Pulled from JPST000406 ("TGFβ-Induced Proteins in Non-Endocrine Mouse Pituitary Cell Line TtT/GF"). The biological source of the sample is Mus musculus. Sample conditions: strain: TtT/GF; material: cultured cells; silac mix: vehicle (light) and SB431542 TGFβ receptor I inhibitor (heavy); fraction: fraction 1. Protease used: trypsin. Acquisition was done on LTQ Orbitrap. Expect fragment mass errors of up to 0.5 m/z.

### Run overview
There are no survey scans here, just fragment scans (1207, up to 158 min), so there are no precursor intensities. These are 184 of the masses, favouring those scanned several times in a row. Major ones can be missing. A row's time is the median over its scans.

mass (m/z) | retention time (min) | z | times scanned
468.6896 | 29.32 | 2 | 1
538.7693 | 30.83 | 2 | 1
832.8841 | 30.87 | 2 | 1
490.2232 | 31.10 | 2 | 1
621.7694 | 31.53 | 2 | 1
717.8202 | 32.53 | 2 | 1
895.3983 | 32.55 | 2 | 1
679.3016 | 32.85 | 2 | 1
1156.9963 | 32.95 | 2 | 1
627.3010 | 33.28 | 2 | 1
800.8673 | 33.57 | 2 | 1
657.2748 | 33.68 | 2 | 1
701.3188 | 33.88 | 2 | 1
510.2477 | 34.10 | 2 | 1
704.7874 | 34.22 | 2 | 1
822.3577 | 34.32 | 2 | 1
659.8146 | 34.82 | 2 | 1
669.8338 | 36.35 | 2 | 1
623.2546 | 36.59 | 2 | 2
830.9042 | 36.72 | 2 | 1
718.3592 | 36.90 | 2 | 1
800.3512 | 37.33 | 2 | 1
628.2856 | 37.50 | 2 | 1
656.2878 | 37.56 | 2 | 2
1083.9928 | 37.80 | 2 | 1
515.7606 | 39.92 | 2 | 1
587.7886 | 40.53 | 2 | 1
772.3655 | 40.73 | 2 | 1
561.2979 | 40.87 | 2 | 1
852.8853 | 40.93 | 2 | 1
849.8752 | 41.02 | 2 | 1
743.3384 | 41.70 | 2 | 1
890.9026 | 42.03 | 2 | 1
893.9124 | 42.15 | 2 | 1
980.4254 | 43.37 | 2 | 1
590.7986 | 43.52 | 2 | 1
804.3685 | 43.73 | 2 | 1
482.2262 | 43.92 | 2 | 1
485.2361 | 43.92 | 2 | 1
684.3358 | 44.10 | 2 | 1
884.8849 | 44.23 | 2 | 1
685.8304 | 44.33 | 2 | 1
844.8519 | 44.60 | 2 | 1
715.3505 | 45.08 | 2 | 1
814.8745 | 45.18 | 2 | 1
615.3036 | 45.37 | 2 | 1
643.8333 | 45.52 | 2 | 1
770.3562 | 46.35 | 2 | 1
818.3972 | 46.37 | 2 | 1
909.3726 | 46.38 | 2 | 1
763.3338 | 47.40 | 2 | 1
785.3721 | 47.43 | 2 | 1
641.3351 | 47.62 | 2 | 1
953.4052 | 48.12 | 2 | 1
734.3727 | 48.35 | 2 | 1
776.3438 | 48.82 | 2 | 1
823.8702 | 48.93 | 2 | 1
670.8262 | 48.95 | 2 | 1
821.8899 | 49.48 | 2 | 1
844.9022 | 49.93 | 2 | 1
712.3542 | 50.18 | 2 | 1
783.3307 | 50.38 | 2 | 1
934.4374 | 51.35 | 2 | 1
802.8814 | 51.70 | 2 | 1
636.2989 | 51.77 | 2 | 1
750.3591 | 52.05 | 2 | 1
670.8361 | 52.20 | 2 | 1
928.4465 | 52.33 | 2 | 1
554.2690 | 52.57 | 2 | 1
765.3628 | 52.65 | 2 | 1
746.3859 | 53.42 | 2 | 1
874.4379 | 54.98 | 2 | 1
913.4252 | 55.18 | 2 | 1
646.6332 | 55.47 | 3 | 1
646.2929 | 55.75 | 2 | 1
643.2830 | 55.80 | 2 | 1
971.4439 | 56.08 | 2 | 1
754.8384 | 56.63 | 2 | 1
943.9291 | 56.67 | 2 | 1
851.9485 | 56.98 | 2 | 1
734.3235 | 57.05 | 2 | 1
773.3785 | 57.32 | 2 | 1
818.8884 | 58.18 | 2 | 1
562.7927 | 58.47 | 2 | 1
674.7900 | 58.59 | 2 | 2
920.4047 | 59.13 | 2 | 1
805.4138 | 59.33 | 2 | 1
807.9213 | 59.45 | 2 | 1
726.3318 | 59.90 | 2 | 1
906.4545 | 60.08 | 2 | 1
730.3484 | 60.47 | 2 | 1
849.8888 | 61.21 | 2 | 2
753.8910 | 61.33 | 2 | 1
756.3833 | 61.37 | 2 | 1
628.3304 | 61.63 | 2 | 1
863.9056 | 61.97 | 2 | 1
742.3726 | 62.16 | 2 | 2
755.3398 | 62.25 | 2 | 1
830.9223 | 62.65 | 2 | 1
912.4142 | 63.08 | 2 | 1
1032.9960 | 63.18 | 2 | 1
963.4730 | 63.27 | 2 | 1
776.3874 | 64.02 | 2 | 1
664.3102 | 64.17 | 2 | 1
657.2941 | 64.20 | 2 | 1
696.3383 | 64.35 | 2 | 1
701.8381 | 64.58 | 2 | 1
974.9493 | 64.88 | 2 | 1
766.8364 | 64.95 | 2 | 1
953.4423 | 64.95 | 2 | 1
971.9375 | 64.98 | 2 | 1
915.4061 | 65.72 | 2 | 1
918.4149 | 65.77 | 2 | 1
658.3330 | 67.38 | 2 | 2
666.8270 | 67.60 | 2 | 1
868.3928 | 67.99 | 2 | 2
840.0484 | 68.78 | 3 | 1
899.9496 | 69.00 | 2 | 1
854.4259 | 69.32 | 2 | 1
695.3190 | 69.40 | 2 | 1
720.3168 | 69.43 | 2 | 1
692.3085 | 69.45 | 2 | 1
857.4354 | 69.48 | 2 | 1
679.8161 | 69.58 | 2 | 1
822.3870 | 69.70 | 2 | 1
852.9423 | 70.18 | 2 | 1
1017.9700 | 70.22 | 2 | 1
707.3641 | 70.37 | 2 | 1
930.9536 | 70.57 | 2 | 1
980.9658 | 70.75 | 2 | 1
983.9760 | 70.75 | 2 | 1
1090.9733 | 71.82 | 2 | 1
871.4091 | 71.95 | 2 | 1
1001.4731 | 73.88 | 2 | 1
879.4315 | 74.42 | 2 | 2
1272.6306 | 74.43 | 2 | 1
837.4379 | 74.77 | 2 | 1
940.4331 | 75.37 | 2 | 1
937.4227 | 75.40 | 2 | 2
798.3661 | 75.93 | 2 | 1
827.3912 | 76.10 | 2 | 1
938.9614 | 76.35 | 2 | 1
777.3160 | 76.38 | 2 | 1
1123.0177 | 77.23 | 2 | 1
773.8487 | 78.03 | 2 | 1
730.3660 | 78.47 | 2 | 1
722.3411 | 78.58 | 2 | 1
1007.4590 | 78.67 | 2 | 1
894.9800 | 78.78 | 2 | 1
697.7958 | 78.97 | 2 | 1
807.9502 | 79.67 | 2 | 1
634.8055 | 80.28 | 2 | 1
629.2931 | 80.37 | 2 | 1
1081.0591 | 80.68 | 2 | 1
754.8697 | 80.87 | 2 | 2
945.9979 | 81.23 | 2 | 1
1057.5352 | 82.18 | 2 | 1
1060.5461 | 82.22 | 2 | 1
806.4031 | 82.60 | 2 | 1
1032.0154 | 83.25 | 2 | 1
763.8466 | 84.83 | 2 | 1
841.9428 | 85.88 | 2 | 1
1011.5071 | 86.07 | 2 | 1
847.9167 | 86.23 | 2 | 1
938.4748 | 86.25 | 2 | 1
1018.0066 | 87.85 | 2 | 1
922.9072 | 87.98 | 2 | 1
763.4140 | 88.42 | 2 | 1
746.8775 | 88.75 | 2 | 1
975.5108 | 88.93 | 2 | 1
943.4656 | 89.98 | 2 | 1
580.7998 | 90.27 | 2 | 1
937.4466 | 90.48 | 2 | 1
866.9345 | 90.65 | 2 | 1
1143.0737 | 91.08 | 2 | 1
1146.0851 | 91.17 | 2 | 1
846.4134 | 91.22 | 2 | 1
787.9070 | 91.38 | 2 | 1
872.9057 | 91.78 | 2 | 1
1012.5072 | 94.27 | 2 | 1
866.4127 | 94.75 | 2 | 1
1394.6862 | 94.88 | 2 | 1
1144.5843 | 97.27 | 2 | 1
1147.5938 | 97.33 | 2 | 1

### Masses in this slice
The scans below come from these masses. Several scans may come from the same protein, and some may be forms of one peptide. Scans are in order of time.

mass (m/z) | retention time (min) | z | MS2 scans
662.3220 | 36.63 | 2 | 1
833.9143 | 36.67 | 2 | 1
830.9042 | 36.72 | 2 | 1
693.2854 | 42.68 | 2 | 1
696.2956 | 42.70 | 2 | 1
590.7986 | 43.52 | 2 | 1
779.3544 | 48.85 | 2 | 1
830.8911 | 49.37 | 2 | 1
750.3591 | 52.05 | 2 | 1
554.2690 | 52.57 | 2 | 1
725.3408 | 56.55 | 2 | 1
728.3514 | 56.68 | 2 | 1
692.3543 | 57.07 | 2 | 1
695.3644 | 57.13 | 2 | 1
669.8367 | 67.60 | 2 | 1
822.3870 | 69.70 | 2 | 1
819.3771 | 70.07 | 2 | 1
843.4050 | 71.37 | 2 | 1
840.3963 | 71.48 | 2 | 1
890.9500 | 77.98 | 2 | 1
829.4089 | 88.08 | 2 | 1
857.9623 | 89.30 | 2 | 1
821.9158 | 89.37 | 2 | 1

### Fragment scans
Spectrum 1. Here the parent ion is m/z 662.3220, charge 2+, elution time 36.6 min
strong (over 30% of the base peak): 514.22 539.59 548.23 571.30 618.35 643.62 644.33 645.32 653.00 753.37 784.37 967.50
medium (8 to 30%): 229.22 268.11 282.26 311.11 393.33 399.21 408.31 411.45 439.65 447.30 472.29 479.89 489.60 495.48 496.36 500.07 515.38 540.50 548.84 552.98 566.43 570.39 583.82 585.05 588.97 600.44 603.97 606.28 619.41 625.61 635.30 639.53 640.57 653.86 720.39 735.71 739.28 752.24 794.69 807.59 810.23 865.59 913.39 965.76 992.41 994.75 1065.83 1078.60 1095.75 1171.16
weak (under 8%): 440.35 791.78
Peptide call: DIQDVNVEEEK[+6.0201]
Confidence: confident, 99%
Ion assignments: y9++ = 548.23, y6 = 753.37, precursor-H2O++ = 653.00, y8 = 967.50, b5 = 571.30, b7 = 784.37, b8 = 913.39, y2 = 282.26, b4 = 472.29, b2 = 229.22

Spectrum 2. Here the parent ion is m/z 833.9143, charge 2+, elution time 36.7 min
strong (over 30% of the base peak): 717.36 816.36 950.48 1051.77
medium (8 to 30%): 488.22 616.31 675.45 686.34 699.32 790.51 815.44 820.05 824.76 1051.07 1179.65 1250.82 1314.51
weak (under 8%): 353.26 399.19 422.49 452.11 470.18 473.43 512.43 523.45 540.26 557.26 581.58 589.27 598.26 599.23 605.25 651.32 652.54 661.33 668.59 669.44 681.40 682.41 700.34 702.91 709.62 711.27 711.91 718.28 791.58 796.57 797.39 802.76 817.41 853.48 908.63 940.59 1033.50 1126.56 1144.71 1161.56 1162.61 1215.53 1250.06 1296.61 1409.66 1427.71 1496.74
Peptide call: DETAAQTPGSGEAVLSK[+6.0201]
Confidence: confident, 99%
Ion assignments: y10 = 950.48, y11 = 1051.77, b7 = 717.36, precursor-H2O++ = 824.76, b7-H2O = 699.32, y12 = 1179.65, y13 = 1250.82, b14 = 1314.51, b6 = 616.31, b5 = 488.22, b15 = 1427.71, y15++ = 711.91, b6-H2O = 598.26, y12-H2O = 1161.56, y3 = 353.26, b14-H2O = 1296.61, b15-H2O = 1409.66, b4-H2O = 399.19, b5-H2O = 470.18, b12-H2O = 1126.56, y8 = 796.57, b7 isotope = 718.28, b16-H2O = 1496.74, y5 = 523.45, y11-H2O = 1033.50, y14++ = 661.33, b13 = 1215.53

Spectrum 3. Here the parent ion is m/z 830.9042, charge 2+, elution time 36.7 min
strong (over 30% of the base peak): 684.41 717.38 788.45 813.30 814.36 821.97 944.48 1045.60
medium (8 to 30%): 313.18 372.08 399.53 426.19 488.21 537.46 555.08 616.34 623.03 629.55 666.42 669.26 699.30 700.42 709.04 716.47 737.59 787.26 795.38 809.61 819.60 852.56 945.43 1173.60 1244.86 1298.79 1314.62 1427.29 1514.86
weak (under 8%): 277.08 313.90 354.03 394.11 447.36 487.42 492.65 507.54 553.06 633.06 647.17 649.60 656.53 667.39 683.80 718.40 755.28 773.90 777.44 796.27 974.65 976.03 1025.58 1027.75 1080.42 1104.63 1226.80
Relative to scan 2, this peptide measures about 6.02 Da lighter. Shared peaks include that scan's b5, b6, b7 and b14. Shifted by that mass, divided by the ion's charge: that scan's y10 to 944.48, y11 to 1045.60, y12 to 1173.60, y13 to 1244.86, y15++ to 709.04.
Peptide call: DETAAQTPGSGEAVLSK
Confidence: confident, 99%
Ion assignments: b8 = 814.36, y10 = 944.48, b7 = 717.38, y11 = 1045.60, precursor-H2O++ = 821.97, b7-H2O = 699.30, y13 = 1244.86, y15++ = 709.04, y14-NH3 = 1298.79, y10 isotope = 945.43, y13++ = 623.03, b16 = 1514.86, b6 = 616.34, b5 = 488.21, y12 = 1173.60, b14 = 1314.62, y13-H2O = 1226.80, b7 isotope = 718.40

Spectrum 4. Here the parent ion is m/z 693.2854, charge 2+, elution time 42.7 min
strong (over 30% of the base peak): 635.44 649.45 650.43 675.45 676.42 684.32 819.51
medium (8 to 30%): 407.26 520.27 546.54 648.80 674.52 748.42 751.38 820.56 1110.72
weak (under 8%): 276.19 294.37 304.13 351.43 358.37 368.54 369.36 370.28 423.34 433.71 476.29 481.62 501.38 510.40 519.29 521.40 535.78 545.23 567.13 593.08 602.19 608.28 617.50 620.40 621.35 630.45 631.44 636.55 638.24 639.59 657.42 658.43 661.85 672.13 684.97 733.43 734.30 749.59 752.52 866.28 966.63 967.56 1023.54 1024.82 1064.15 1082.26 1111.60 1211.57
Peptide call: C[+57.0215]DSGFALDSEER
Confidence: confident, 99%
Ion assignments: precursor-H2O++ = 684.32, y5 = 635.44, y7 = 819.51, y6 = 748.42, y10 = 1110.72, y4 = 520.27, y7 isotope = 820.56, b7 = 751.38, b6-H2O = 620.40, y9 = 1023.54, b5 = 567.13, b7-H2O = 733.43, y5 isotope = 636.55, y8 = 966.63, b8 = 866.28, b6 = 638.24, y2 = 304.13, b2 = 276.19, y4 isotope = 521.40, y6 isotope = 749.59, y8 isotope = 967.56, y10 isotope = 1111.60, b7 isotope = 752.52, b11 = 1211.57, b7-H2O isotope = 734.30, b6-H2O isotope = 621.35

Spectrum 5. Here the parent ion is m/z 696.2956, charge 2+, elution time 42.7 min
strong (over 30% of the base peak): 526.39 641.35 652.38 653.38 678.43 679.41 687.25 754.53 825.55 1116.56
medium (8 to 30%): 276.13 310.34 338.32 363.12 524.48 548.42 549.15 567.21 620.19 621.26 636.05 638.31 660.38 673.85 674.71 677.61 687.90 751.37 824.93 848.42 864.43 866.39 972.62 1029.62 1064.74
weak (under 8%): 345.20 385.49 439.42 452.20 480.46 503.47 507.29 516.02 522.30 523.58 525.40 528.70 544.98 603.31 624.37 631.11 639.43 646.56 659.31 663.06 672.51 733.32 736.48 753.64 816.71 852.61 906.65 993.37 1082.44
Compared with scan 4, this peptide measures about 6.02 Da heavier. Recurring here: that scan's b2, b5, b6, b7 and b8. Moved by the same mass: scan 4's y2 to 310.34, y4 to 526.39, y5 to 641.35, y6 to 754.53, y7 to 825.55.
Peptide call: C[+57.0215]DSGFALDSEER[+6.0201]
Confidence: confident, 99%
Ion assignments: precursor-H2O++ = 687.25, y5 = 641.35, y7 = 825.55, y10 = 1116.56, y6 = 754.53, y4 = 526.39, y9 = 1029.62, b7 = 751.37, y8 = 972.62, b6 = 638.31, b5 = 567.21, y2 = 310.34, b8-H2O = 848.42, b8 = 866.39, b2 = 276.13, b3 = 363.12, y3 = 439.42, b10 = 1082.44, b3-H2O = 345.20, b7-H2O = 733.32, b6 isotope = 639.43, y5-NH3 = 624.37, y6-H2O = 736.48

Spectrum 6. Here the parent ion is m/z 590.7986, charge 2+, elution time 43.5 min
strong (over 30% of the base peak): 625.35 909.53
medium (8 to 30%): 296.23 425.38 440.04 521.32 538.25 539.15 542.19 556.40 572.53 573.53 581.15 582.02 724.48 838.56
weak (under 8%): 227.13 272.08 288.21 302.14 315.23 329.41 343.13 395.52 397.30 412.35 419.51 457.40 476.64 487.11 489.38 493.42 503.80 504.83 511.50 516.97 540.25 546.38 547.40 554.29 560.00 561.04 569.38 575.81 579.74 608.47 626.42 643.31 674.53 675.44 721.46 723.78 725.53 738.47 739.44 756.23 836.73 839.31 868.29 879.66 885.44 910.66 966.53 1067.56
Peptide call: DGVANVSIEDR[+6.0201]
Confidence: confident, 99%
Ion assignments: y5 = 625.35, y8 = 909.53, precursor-H2O++ = 582.02, y7 = 838.56, b6 = 556.40, b6-NH3 = 539.15, y3 = 425.38, y6 = 724.48, y4 or b6-H2O = 538.25, b5-NH3 = 440.04, y4-NH3 = 521.32, y2 = 296.23, b8-H2O = 738.47, b4 = 343.13, b3 = 272.08, b7 = 643.31, a4 = 315.23, b6-NH3 isotope = 540.25, b5 = 457.40, b9 = 885.44, y8 isotope = 910.66, y6 isotope = 725.53

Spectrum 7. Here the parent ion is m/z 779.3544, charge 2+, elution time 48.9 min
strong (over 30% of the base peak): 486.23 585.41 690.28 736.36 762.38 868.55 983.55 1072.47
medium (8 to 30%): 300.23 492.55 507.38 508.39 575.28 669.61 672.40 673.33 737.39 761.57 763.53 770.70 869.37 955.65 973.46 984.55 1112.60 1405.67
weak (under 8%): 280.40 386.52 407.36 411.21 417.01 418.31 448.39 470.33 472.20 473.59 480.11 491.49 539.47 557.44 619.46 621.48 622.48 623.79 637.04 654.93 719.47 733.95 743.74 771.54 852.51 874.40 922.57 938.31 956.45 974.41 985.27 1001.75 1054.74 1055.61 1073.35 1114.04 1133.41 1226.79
Peptide call: SDENEDPSVVGEFK[+6.0201]
Confidence: confident, 99%
Ion assignments: y8 = 868.55, y9 = 983.55, y4 = 486.23, y5 = 585.41, b6 = 690.28, b10 = 1072.47, precursor-H2O++ = 770.70, y2 = 300.23, b6-NH3 = 673.33, b5 = 575.28, b9 = 973.46, y10 = 1112.60, y9++ = 492.55, b13 = 1405.67, b6-H2O = 672.40, y8 isotope = 869.37, y12-H2O++ = 669.61, y9 isotope = 984.55, y3-H2O = 411.21, b10-NH3 = 1055.61, a4 = 418.31, y11 = 1226.79, b10 isotope = 1073.35, y7++ = 386.52, b8 = 874.40, b9 isotope = 974.41

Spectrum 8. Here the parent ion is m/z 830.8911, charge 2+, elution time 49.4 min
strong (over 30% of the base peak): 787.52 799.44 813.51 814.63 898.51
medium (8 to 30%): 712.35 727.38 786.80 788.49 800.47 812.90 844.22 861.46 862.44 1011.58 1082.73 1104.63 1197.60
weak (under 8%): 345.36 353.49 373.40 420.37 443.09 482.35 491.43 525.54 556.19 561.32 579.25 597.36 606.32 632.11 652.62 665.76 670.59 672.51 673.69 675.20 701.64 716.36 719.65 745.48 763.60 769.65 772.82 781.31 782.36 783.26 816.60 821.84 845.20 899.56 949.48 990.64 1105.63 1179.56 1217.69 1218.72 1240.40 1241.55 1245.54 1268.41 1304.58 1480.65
Peptide call: FGSTADALVSDDEATR[+6.0201]
Confidence: confident, 99%
Ion assignments: y7 = 799.44, y8 = 898.51, y9 = 1011.58, y7 isotope = 800.47, y11 = 1197.60, y6 = 712.35, y10 = 1082.73, y7-NH3 = 782.36, b8-H2O = 745.48, y5 = 597.36, y4 = 482.35, y8 isotope = 899.56, b6-H2O = 561.32, b15 = 1480.65, b12 = 1179.56, b10 = 949.48, y7-NH3 isotope = 783.26

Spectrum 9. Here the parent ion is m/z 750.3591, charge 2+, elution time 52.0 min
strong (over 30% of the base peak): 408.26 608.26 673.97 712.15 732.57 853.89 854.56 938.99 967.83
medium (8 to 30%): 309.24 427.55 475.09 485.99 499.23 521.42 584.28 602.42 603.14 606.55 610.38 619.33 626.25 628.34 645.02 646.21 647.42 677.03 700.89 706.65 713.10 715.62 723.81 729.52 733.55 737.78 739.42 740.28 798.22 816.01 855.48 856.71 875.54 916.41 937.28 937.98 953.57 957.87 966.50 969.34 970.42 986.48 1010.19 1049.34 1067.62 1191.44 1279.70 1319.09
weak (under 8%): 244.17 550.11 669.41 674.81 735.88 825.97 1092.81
Peptide call: DESTNVDMSLVQR[+6.0201]
Confidence: confident, 99%
Ion assignments: y7 = 854.56, y5 = 608.26, y3 = 408.26, b6-H2O or y11++ = 628.34, y8 = 953.57, y4 = 521.42, b6 = 646.21, y9 = 1067.62, y6 = 739.42, b11 = 1191.44, y2 = 309.24, y7 isotope = 855.48, y6 isotope = 740.28

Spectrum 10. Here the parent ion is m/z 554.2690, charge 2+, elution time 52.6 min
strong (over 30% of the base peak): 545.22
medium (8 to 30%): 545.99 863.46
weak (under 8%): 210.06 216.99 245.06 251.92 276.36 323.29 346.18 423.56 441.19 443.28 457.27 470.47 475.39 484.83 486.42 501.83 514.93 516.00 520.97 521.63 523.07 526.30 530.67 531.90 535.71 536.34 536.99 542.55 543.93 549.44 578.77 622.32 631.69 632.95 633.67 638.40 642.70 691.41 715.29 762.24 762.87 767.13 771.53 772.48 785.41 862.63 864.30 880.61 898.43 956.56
Peptide call: DETEFYLGK[+6.0201]
Confidence: confident, 99%
Ion assignments: precursor-H2O++ = 545.22, y7 = 863.46, b2 = 245.06, b7 = 898.43, b4-H2O = 457.27, y7 isotope = 864.30, b6 = 785.41, b3 = 346.18

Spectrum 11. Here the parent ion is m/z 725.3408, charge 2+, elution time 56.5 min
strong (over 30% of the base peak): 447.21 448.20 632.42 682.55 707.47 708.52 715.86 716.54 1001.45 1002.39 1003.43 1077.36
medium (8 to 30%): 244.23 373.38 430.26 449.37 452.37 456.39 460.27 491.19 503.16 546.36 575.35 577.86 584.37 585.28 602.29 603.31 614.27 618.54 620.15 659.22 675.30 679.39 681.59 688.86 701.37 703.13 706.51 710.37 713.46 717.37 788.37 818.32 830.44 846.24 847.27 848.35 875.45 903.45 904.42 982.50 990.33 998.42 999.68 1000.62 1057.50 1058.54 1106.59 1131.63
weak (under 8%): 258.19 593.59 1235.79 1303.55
Peptide call: DVEFEVVGDSPEK
Confidence: confident, 99%
Ion assignments: precursor-H2O++ = 716.54, y6 = 632.42, b10 = 1077.36, b7 = 818.32, b5-H2O = 602.29, y4 = 460.27, b9 = 990.33, y5 = 575.35, y3 = 373.38, y6-H2O = 614.27, y11++ = 618.54, b6-H2O = 701.37, b8 = 875.45, y10 = 1106.59, y7-H2O = 713.46, b5 = 620.15, y8 = 830.44, b5-H2O isotope = 603.31, b4 = 491.19, y2-H2O = 258.19, y11 = 1235.79, b12 = 1303.55

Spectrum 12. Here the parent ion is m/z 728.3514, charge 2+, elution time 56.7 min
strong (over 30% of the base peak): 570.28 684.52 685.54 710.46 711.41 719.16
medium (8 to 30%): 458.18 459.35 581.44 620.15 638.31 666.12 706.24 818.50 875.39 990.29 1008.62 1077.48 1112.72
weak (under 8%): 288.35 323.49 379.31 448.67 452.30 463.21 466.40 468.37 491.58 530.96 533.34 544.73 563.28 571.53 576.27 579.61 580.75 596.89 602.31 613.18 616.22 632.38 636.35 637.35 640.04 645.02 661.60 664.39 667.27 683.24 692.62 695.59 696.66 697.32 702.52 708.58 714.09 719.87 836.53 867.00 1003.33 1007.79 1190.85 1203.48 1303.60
Compared with scan 11, this peptide measures about 6.02 Da heavier. Recurring here: scan 11's b5, b8, b9, b10 and b12. Shifted by that mass: that scan's y3 to 379.31, y4 to 466.40, y5 to 581.44, y6 to 638.31, y8 to 836.53.
Peptide call: DVEFEVVGDSPEK[+6.0201]
Confidence: confident, 99%
Ion assignments: b7 or y8-H2O = 818.50, y5 = 581.44, y6 = 638.31, b8 = 875.39, b10 = 1077.48, b9 = 990.29, y10 = 1112.72, b5 = 620.15, y4 = 466.40, y3 = 379.31, b5-H2O = 602.31, y5-H2O = 563.28, b12 = 1303.60, a4 = 463.21, y8 = 836.53

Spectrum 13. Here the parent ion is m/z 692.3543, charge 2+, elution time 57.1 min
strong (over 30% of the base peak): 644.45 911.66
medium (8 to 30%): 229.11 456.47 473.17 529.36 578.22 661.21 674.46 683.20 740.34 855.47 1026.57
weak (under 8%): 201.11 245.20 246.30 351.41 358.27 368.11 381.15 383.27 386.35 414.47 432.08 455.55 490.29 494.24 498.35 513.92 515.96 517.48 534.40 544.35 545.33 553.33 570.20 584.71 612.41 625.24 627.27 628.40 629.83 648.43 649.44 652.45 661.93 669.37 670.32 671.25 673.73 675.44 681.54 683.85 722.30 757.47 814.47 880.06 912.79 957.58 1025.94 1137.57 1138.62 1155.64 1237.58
Peptide call: DLEDPGIDPSVVK
Confidence: confident, 99%
Ion assignments: y9 = 911.66, y6 = 644.45, b4 = 473.17, y10 = 1026.57, b7 = 740.34, y5 = 529.36, precursor-H2O++ = 683.20, b8 = 855.47, y9++ = 456.47, y11++ = 578.22, b2 = 229.11, y11 = 1155.64, y8 = 814.47, a2 = 201.11, b3 = 358.27, y7 = 757.47, b12 = 1237.58, y10++ = 513.92, b6 = 627.27, y9 isotope = 912.79, b6 isotope = 628.40

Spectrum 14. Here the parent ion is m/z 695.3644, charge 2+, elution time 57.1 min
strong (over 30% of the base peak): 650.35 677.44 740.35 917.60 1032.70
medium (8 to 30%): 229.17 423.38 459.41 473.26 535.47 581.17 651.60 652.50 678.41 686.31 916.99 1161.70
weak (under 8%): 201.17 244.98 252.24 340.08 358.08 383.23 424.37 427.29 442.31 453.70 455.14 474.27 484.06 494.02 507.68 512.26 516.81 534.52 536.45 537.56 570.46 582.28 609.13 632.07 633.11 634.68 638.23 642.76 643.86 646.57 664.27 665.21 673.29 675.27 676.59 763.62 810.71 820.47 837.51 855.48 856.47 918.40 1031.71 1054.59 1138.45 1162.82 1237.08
Against scan 13, this peptide measures about 6.02 Da heavier. The peaks in common include scan 13's b2, b3, b4, b7 and b8. Shifted by that mass: that scan's y5 to 535.47, y6 to 650.35, y7 to 763.62, y8 to 820.47, y9 to 917.60.
Peptide call: DLEDPGIDPSVVK[+6.0201]
Confidence: confident, 99%
Ion assignments: y9 = 917.60, y6 = 650.35, y10 = 1032.70, b7 = 740.35, b4 = 473.26, y5 = 535.47, precursor-H2O++ = 686.31, y11++ = 581.17, b2 = 229.17, y11 = 1161.70, y9++ = 459.41, y8 = 820.47, b3 = 358.08, b8 = 855.48, b11 = 1138.45, b5 = 570.46, y5 isotope = 536.45, y2 = 252.24, a2 = 201.17, y7 = 763.62, y10++ = 516.81, b4-H2O = 455.14, b3-H2O = 340.08, b8-H2O = 837.51, y9 isotope = 918.40, b4 isotope = 474.27, y11 isotope = 1162.82, b8 isotope = 856.47

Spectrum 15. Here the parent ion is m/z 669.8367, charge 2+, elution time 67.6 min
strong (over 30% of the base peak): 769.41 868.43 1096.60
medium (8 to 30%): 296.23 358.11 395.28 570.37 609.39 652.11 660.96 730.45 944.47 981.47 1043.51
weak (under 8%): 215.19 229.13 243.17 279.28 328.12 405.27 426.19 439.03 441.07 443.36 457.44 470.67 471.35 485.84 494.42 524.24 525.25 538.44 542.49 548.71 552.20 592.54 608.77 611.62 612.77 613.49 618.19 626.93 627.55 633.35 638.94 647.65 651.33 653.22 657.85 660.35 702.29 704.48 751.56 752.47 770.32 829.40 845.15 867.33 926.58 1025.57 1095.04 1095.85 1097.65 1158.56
Peptide call: LEDLVC[+57.0215]DVVDR[+6.0201]
Confidence: confident, 99%
Ion assignments: y6 = 769.41, y7 = 868.43, y9 = 1096.60, b5 = 570.37, precursor-H2O++ = 660.96, y5 = 609.39, b3 = 358.11, y3 = 395.28, b8 = 944.47, b9 = 1043.51, y8 = 981.47, b6 = 730.45, y2 = 296.23, a4 = 443.36, b2 = 243.17, b4 = 471.35, b10 = 1158.56, y4 = 494.42, y6-NH3 = 752.47, b8-H2O = 926.58, a2 = 215.19, y10++ = 613.49, y6 isotope = 770.32, b9-H2O = 1025.57, y9 isotope = 1097.65

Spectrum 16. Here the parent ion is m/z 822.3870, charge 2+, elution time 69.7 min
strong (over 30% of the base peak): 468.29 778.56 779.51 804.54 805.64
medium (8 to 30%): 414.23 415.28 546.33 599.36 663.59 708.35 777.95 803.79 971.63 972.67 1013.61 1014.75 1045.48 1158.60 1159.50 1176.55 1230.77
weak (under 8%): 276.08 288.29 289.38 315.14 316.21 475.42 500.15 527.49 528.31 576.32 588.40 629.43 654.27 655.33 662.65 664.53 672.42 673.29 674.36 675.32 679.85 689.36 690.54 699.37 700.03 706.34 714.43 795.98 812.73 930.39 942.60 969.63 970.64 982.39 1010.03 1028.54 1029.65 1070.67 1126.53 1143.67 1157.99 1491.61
Peptide call: DLGQSNSDLDMPFAK[+6.0201]
Confidence: confident, 99%
Ion assignments: y4 = 468.29, b11 = 1176.55, y5 = 599.36, y11 = 1230.77, b10 = 1045.48, y13++ = 708.35, b4 = 414.23, b11-H2O = 1158.60, y6 = 714.43, y8 = 942.60, y10 = 1143.67, y10-NH3 = 1126.53, y9 = 1029.65, b14 = 1491.61, y12++ = 679.85, b10-NH3 = 1028.54, b9 = 930.39

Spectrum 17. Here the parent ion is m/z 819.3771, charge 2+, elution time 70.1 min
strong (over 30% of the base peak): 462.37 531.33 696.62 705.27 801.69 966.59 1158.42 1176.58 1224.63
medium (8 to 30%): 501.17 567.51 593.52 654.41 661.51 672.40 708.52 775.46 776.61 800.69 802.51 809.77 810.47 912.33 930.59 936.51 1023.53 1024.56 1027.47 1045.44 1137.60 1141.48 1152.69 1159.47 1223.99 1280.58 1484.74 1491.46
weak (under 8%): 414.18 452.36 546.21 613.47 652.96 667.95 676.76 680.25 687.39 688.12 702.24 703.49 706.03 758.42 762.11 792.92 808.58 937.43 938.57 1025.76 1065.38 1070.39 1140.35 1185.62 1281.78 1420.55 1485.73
Compared with scan 16, this peptide measures about 6.02 Da lighter. Shared peaks include scan 16's b4, b9, b10 and b11. Moved by the same mass: scan 16's y4 to 462.37, y5 to 593.52, y6 to 708.52, y8 to 936.51, y9 to 1023.53.
Peptide call: DLGQSNSDLDMPFAK
Confidence: confident, 99%
Ion assignments: y4 = 462.37, b11 = 1176.58, y13++ = 705.27, y11 = 1224.63, y13-H2O++ = 696.62, y6 = 708.52, y5 = 593.52, y9 = 1023.53, b10 = 1045.44, y10 = 1137.60, y9 isotope = 1024.56, y8 = 936.51, b9 = 930.59, precursor-H2O++ = 810.47, b10-H2O = 1027.47, b5 = 501.17, b4 = 414.18, b7 = 702.24, b13 = 1420.55, y12-H2O++ = 667.95, y14++ = 762.11, y8 isotope = 937.43

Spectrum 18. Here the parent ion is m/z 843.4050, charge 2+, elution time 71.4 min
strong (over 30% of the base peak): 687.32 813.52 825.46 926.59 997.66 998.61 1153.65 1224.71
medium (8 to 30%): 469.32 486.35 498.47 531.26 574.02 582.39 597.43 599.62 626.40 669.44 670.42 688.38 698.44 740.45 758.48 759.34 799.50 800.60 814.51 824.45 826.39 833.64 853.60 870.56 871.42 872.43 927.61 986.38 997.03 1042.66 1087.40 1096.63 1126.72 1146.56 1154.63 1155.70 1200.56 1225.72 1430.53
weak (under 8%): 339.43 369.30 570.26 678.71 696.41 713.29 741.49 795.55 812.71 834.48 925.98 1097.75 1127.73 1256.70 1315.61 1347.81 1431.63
Peptide call: DENATLDGGDVLFTGR[+6.0201]
Confidence: confident, 99%
Ion assignments: y7 = 813.52, y10 = 1042.66, b5 = 531.26, y4 = 486.35, y6 = 698.44, y7 isotope = 814.51, y11 = 1155.70, b7 = 759.34, y5-NH3 = 582.39, b12 = 1200.56, y4-NH3 = 469.32, b11 = 1087.40, b6-H2O = 626.40, y8 = 870.56, b13 = 1347.81, y12 = 1256.70, y3 = 339.43, y7-H2O = 795.55

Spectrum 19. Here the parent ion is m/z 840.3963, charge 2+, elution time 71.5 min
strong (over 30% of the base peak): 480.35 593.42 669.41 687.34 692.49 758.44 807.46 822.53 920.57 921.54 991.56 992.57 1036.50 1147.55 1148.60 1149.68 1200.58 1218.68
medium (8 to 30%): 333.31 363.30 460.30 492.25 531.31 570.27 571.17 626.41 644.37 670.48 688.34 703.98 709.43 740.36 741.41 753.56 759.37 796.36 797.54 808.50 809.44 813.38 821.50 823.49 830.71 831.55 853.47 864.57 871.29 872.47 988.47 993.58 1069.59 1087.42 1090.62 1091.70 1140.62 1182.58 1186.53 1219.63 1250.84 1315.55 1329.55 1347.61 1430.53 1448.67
Against scan 18, this peptide measures about 6.02 Da lighter. Recurring here: that scan's b5, b7, b11, b12 and b13. Shifted by that mass: scan 18's y3 to 333.31, y4 to 480.35, y6 to 692.49, y7 to 807.46, y8 to 864.57.
Peptide call: DENATLDGGDVLFTGR
Confidence: confident, 99%
Ion assignments: y7 = 807.46, y10 = 1036.50, y4 = 480.35, y9 = 921.54, y5 = 593.42, b12 = 1200.58, y11 = 1149.68, y6 = 692.49, y12 = 1250.84, b5 = 531.31, b13 = 1347.61, b12-H2O = 1182.58, y7 isotope = 808.50, y3 = 333.31, b11 = 1087.42, b7 = 759.37, b11-H2O = 1069.59, b14 = 1448.67, b6 = 644.37, y8 = 864.57, b10 = 988.47

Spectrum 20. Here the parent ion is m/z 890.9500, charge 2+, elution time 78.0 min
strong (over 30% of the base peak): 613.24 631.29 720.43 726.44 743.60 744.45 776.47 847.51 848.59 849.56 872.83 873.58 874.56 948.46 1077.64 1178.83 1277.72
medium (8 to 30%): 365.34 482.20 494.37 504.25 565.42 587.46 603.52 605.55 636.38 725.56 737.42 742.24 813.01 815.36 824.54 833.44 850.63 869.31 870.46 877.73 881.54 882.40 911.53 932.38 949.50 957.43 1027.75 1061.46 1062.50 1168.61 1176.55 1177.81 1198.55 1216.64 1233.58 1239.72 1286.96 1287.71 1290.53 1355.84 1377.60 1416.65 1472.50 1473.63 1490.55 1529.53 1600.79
Peptide call: DLAELAEQSSTAAELAR[+6.0201]
Confidence: confident, 99%
Ion assignments: b6 = 613.24, y7-NH3 = 720.43, y4 = 494.37, b13 = 1287.71, b15 = 1529.53, y16++ = 833.44, y5 = 565.42, y12 = 1239.72, b9 = 957.43, y9 = 911.53, b14 = 1416.65, y7 = 737.42, b12-H2O = 1198.55, y11 = 1168.61, y8 = 824.54, y6 = 636.38, b16 = 1600.79, y3 = 365.34, b12 = 1216.64, b7 = 742.24

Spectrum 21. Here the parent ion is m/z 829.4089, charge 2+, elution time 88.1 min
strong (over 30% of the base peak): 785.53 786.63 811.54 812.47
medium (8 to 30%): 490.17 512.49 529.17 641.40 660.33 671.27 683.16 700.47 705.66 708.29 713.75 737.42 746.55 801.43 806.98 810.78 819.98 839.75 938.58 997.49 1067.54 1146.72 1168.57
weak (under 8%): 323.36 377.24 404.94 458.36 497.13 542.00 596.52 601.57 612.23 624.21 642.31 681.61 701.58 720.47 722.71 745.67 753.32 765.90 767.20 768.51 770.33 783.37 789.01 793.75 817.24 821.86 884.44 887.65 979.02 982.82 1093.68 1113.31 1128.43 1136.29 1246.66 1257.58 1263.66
Peptide call: C[+57.0215]DTLTEVDLVDLMK[+6.0201]
Confidence: leaning, 80%
Ion assignments: y9 = 1067.54, y8 = 938.58, y10 = 1168.57, b7-H2O = 801.43, y11++ = 641.40, b10 = 1146.72, y4 = 512.49, y12-H2O++ = 683.16, y7 = 839.75, b4 = 490.17, b3 = 377.24, b6 = 720.47, y11-H2O = 1263.66

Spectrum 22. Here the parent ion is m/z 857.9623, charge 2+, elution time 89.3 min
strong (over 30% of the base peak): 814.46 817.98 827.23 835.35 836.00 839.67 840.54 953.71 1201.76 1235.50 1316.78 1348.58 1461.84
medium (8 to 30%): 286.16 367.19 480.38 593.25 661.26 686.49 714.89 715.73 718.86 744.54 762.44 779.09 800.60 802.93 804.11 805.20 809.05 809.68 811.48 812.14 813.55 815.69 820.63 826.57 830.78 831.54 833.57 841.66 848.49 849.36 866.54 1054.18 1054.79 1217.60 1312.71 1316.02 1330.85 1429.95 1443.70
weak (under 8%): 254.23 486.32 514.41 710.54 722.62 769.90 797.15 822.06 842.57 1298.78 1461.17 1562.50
Peptide call: DGIIDFTSGSELLITK[+6.0201]
Confidence: confident, 99%
Ion assignments: b13 = 1348.58, b14 = 1461.84, y12 = 1316.78, y9 = 953.71, y11 = 1201.76, b12 = 1235.50, y10 = 1054.79, y3 = 367.19, b7 = 762.44, y13 = 1429.95, b8-H2O = 831.54, y4 = 480.38, b14-H2O = 1443.70, b3 = 286.16, b12-H2O = 1217.60, y7 = 809.68, b6 = 661.26, b7-H2O = 744.54, y5 = 593.25, y15++ = 800.60, y8 = 866.54, b13-H2O = 1330.85, y12-H2O = 1298.78, y2 = 254.23, y6 = 722.62, b5 = 514.41, a5 = 486.32

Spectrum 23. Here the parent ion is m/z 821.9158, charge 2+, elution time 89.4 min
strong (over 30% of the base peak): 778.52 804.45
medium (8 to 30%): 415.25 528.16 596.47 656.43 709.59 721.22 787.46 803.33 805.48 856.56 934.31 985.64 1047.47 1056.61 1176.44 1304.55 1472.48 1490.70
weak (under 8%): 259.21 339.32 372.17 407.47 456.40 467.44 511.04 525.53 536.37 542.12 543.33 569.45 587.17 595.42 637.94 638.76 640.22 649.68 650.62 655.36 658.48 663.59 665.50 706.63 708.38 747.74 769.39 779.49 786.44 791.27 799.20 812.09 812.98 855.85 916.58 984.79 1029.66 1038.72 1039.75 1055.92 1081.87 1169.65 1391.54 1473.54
Peptide call: DTEQIAEFLEQSVK[+6.0201]
Confidence: confident, 99%
Ion assignments: y9 = 1056.61, b9 = 1047.47, b10 = 1176.44, y5 = 596.47, y7 = 856.56, b7 = 787.46, y6 = 709.59, y8 = 985.64, b13 = 1490.70, b11 = 1304.55, b8 = 934.31, b5 = 587.17, b6 = 658.48, y10 = 1169.65, b12 = 1391.54, y4 = 467.44, y3 = 339.32, y9-H2O = 1038.72, b9-H2O = 1029.66, b5-H2O = 569.45, b8-H2O = 916.58, b7-H2O = 769.39, y9-H2O isotope = 1039.75, b4-H2O = 456.40

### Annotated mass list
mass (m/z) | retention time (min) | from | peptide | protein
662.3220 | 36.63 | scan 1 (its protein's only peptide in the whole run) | DIQDVNVEEEK[+6.0201] | Cybc1 (rests on one peptide)
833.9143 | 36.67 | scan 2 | DETAAQTPGSGEAVLSK[+6.0201] | Mia3
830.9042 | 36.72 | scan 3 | DETAAQTPGSGEAVLSK | Mia3
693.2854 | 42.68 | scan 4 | C[+57.0215]DSGFALDSEER | Fbn1
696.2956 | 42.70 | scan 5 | C[+57.0215]DSGFALDSEER[+6.0201] | Fbn1
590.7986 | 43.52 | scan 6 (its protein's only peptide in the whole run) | DGVANVSIEDR[+6.0201] | Sod1 (rests on one peptide)
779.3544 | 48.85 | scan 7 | SDENEDPSVVGEFK[+6.0201] | Myof
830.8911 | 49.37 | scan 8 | FGSTADALVSDDEATR[+6.0201] | Mia3
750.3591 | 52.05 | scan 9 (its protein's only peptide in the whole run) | DESTNVDMSLVQR[+6.0201] | Anxa11 (rests on one peptide)
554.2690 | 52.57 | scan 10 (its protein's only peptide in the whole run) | DETEFYLGK[+6.0201] | Rpl35a (rests on one peptide)
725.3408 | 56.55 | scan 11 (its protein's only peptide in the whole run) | DVEFEVVGDSPEK | Uba2 (rests on one peptide)
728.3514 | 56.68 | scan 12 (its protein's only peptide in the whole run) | DVEFEVVGDSPEK[+6.0201] | Uba2 (rests on one peptide)
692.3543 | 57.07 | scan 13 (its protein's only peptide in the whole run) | DLEDPGIDPSVVK | Dst (rests on one peptide)
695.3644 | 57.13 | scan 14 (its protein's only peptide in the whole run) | DLEDPGIDPSVVK[+6.0201] | Dst (rests on one peptide)
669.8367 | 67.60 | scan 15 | LEDLVC[+57.0215]DVVDR[+6.0201] | Nars1
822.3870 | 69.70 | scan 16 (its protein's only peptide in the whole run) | DLGQSNSDLDMPFAK[+6.0201] | Ppfibp1 (rests on one peptide)
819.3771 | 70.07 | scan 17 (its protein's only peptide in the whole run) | DLGQSNSDLDMPFAK | Ppfibp1 (rests on one peptide)
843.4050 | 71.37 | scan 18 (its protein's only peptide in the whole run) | DENATLDGGDVLFTGR[+6.0201] | Ddah1 (rests on one peptide)
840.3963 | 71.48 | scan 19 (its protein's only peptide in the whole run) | DENATLDGGDVLFTGR | Ddah1 (rests on one peptide)
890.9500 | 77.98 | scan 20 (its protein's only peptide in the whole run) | DLAELAEQSSTAAELAR[+6.0201] | Mpp2 (rests on one peptide)
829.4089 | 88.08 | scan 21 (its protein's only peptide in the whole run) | C[+57.0215]DTLTEVDLVDLMK[+6.0201] (uncertain) | Cbr3, if the peptide is right (rests on one peptide)
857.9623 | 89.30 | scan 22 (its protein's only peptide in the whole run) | DGIIDFTSGSELLITK[+6.0201] | Myo1c (rests on one peptide)
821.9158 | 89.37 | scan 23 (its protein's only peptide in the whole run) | DTEQIAEFLEQSVK[+6.0201] | Lig1 (rests on one peptide)

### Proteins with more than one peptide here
- Scans 2, 3 and 8: 2 peptides of Transport and Golgi organization protein 1 homolog (Mia3, Q8BI84). These scans cover residues 281-296 and 811-827 of its 1930 residues.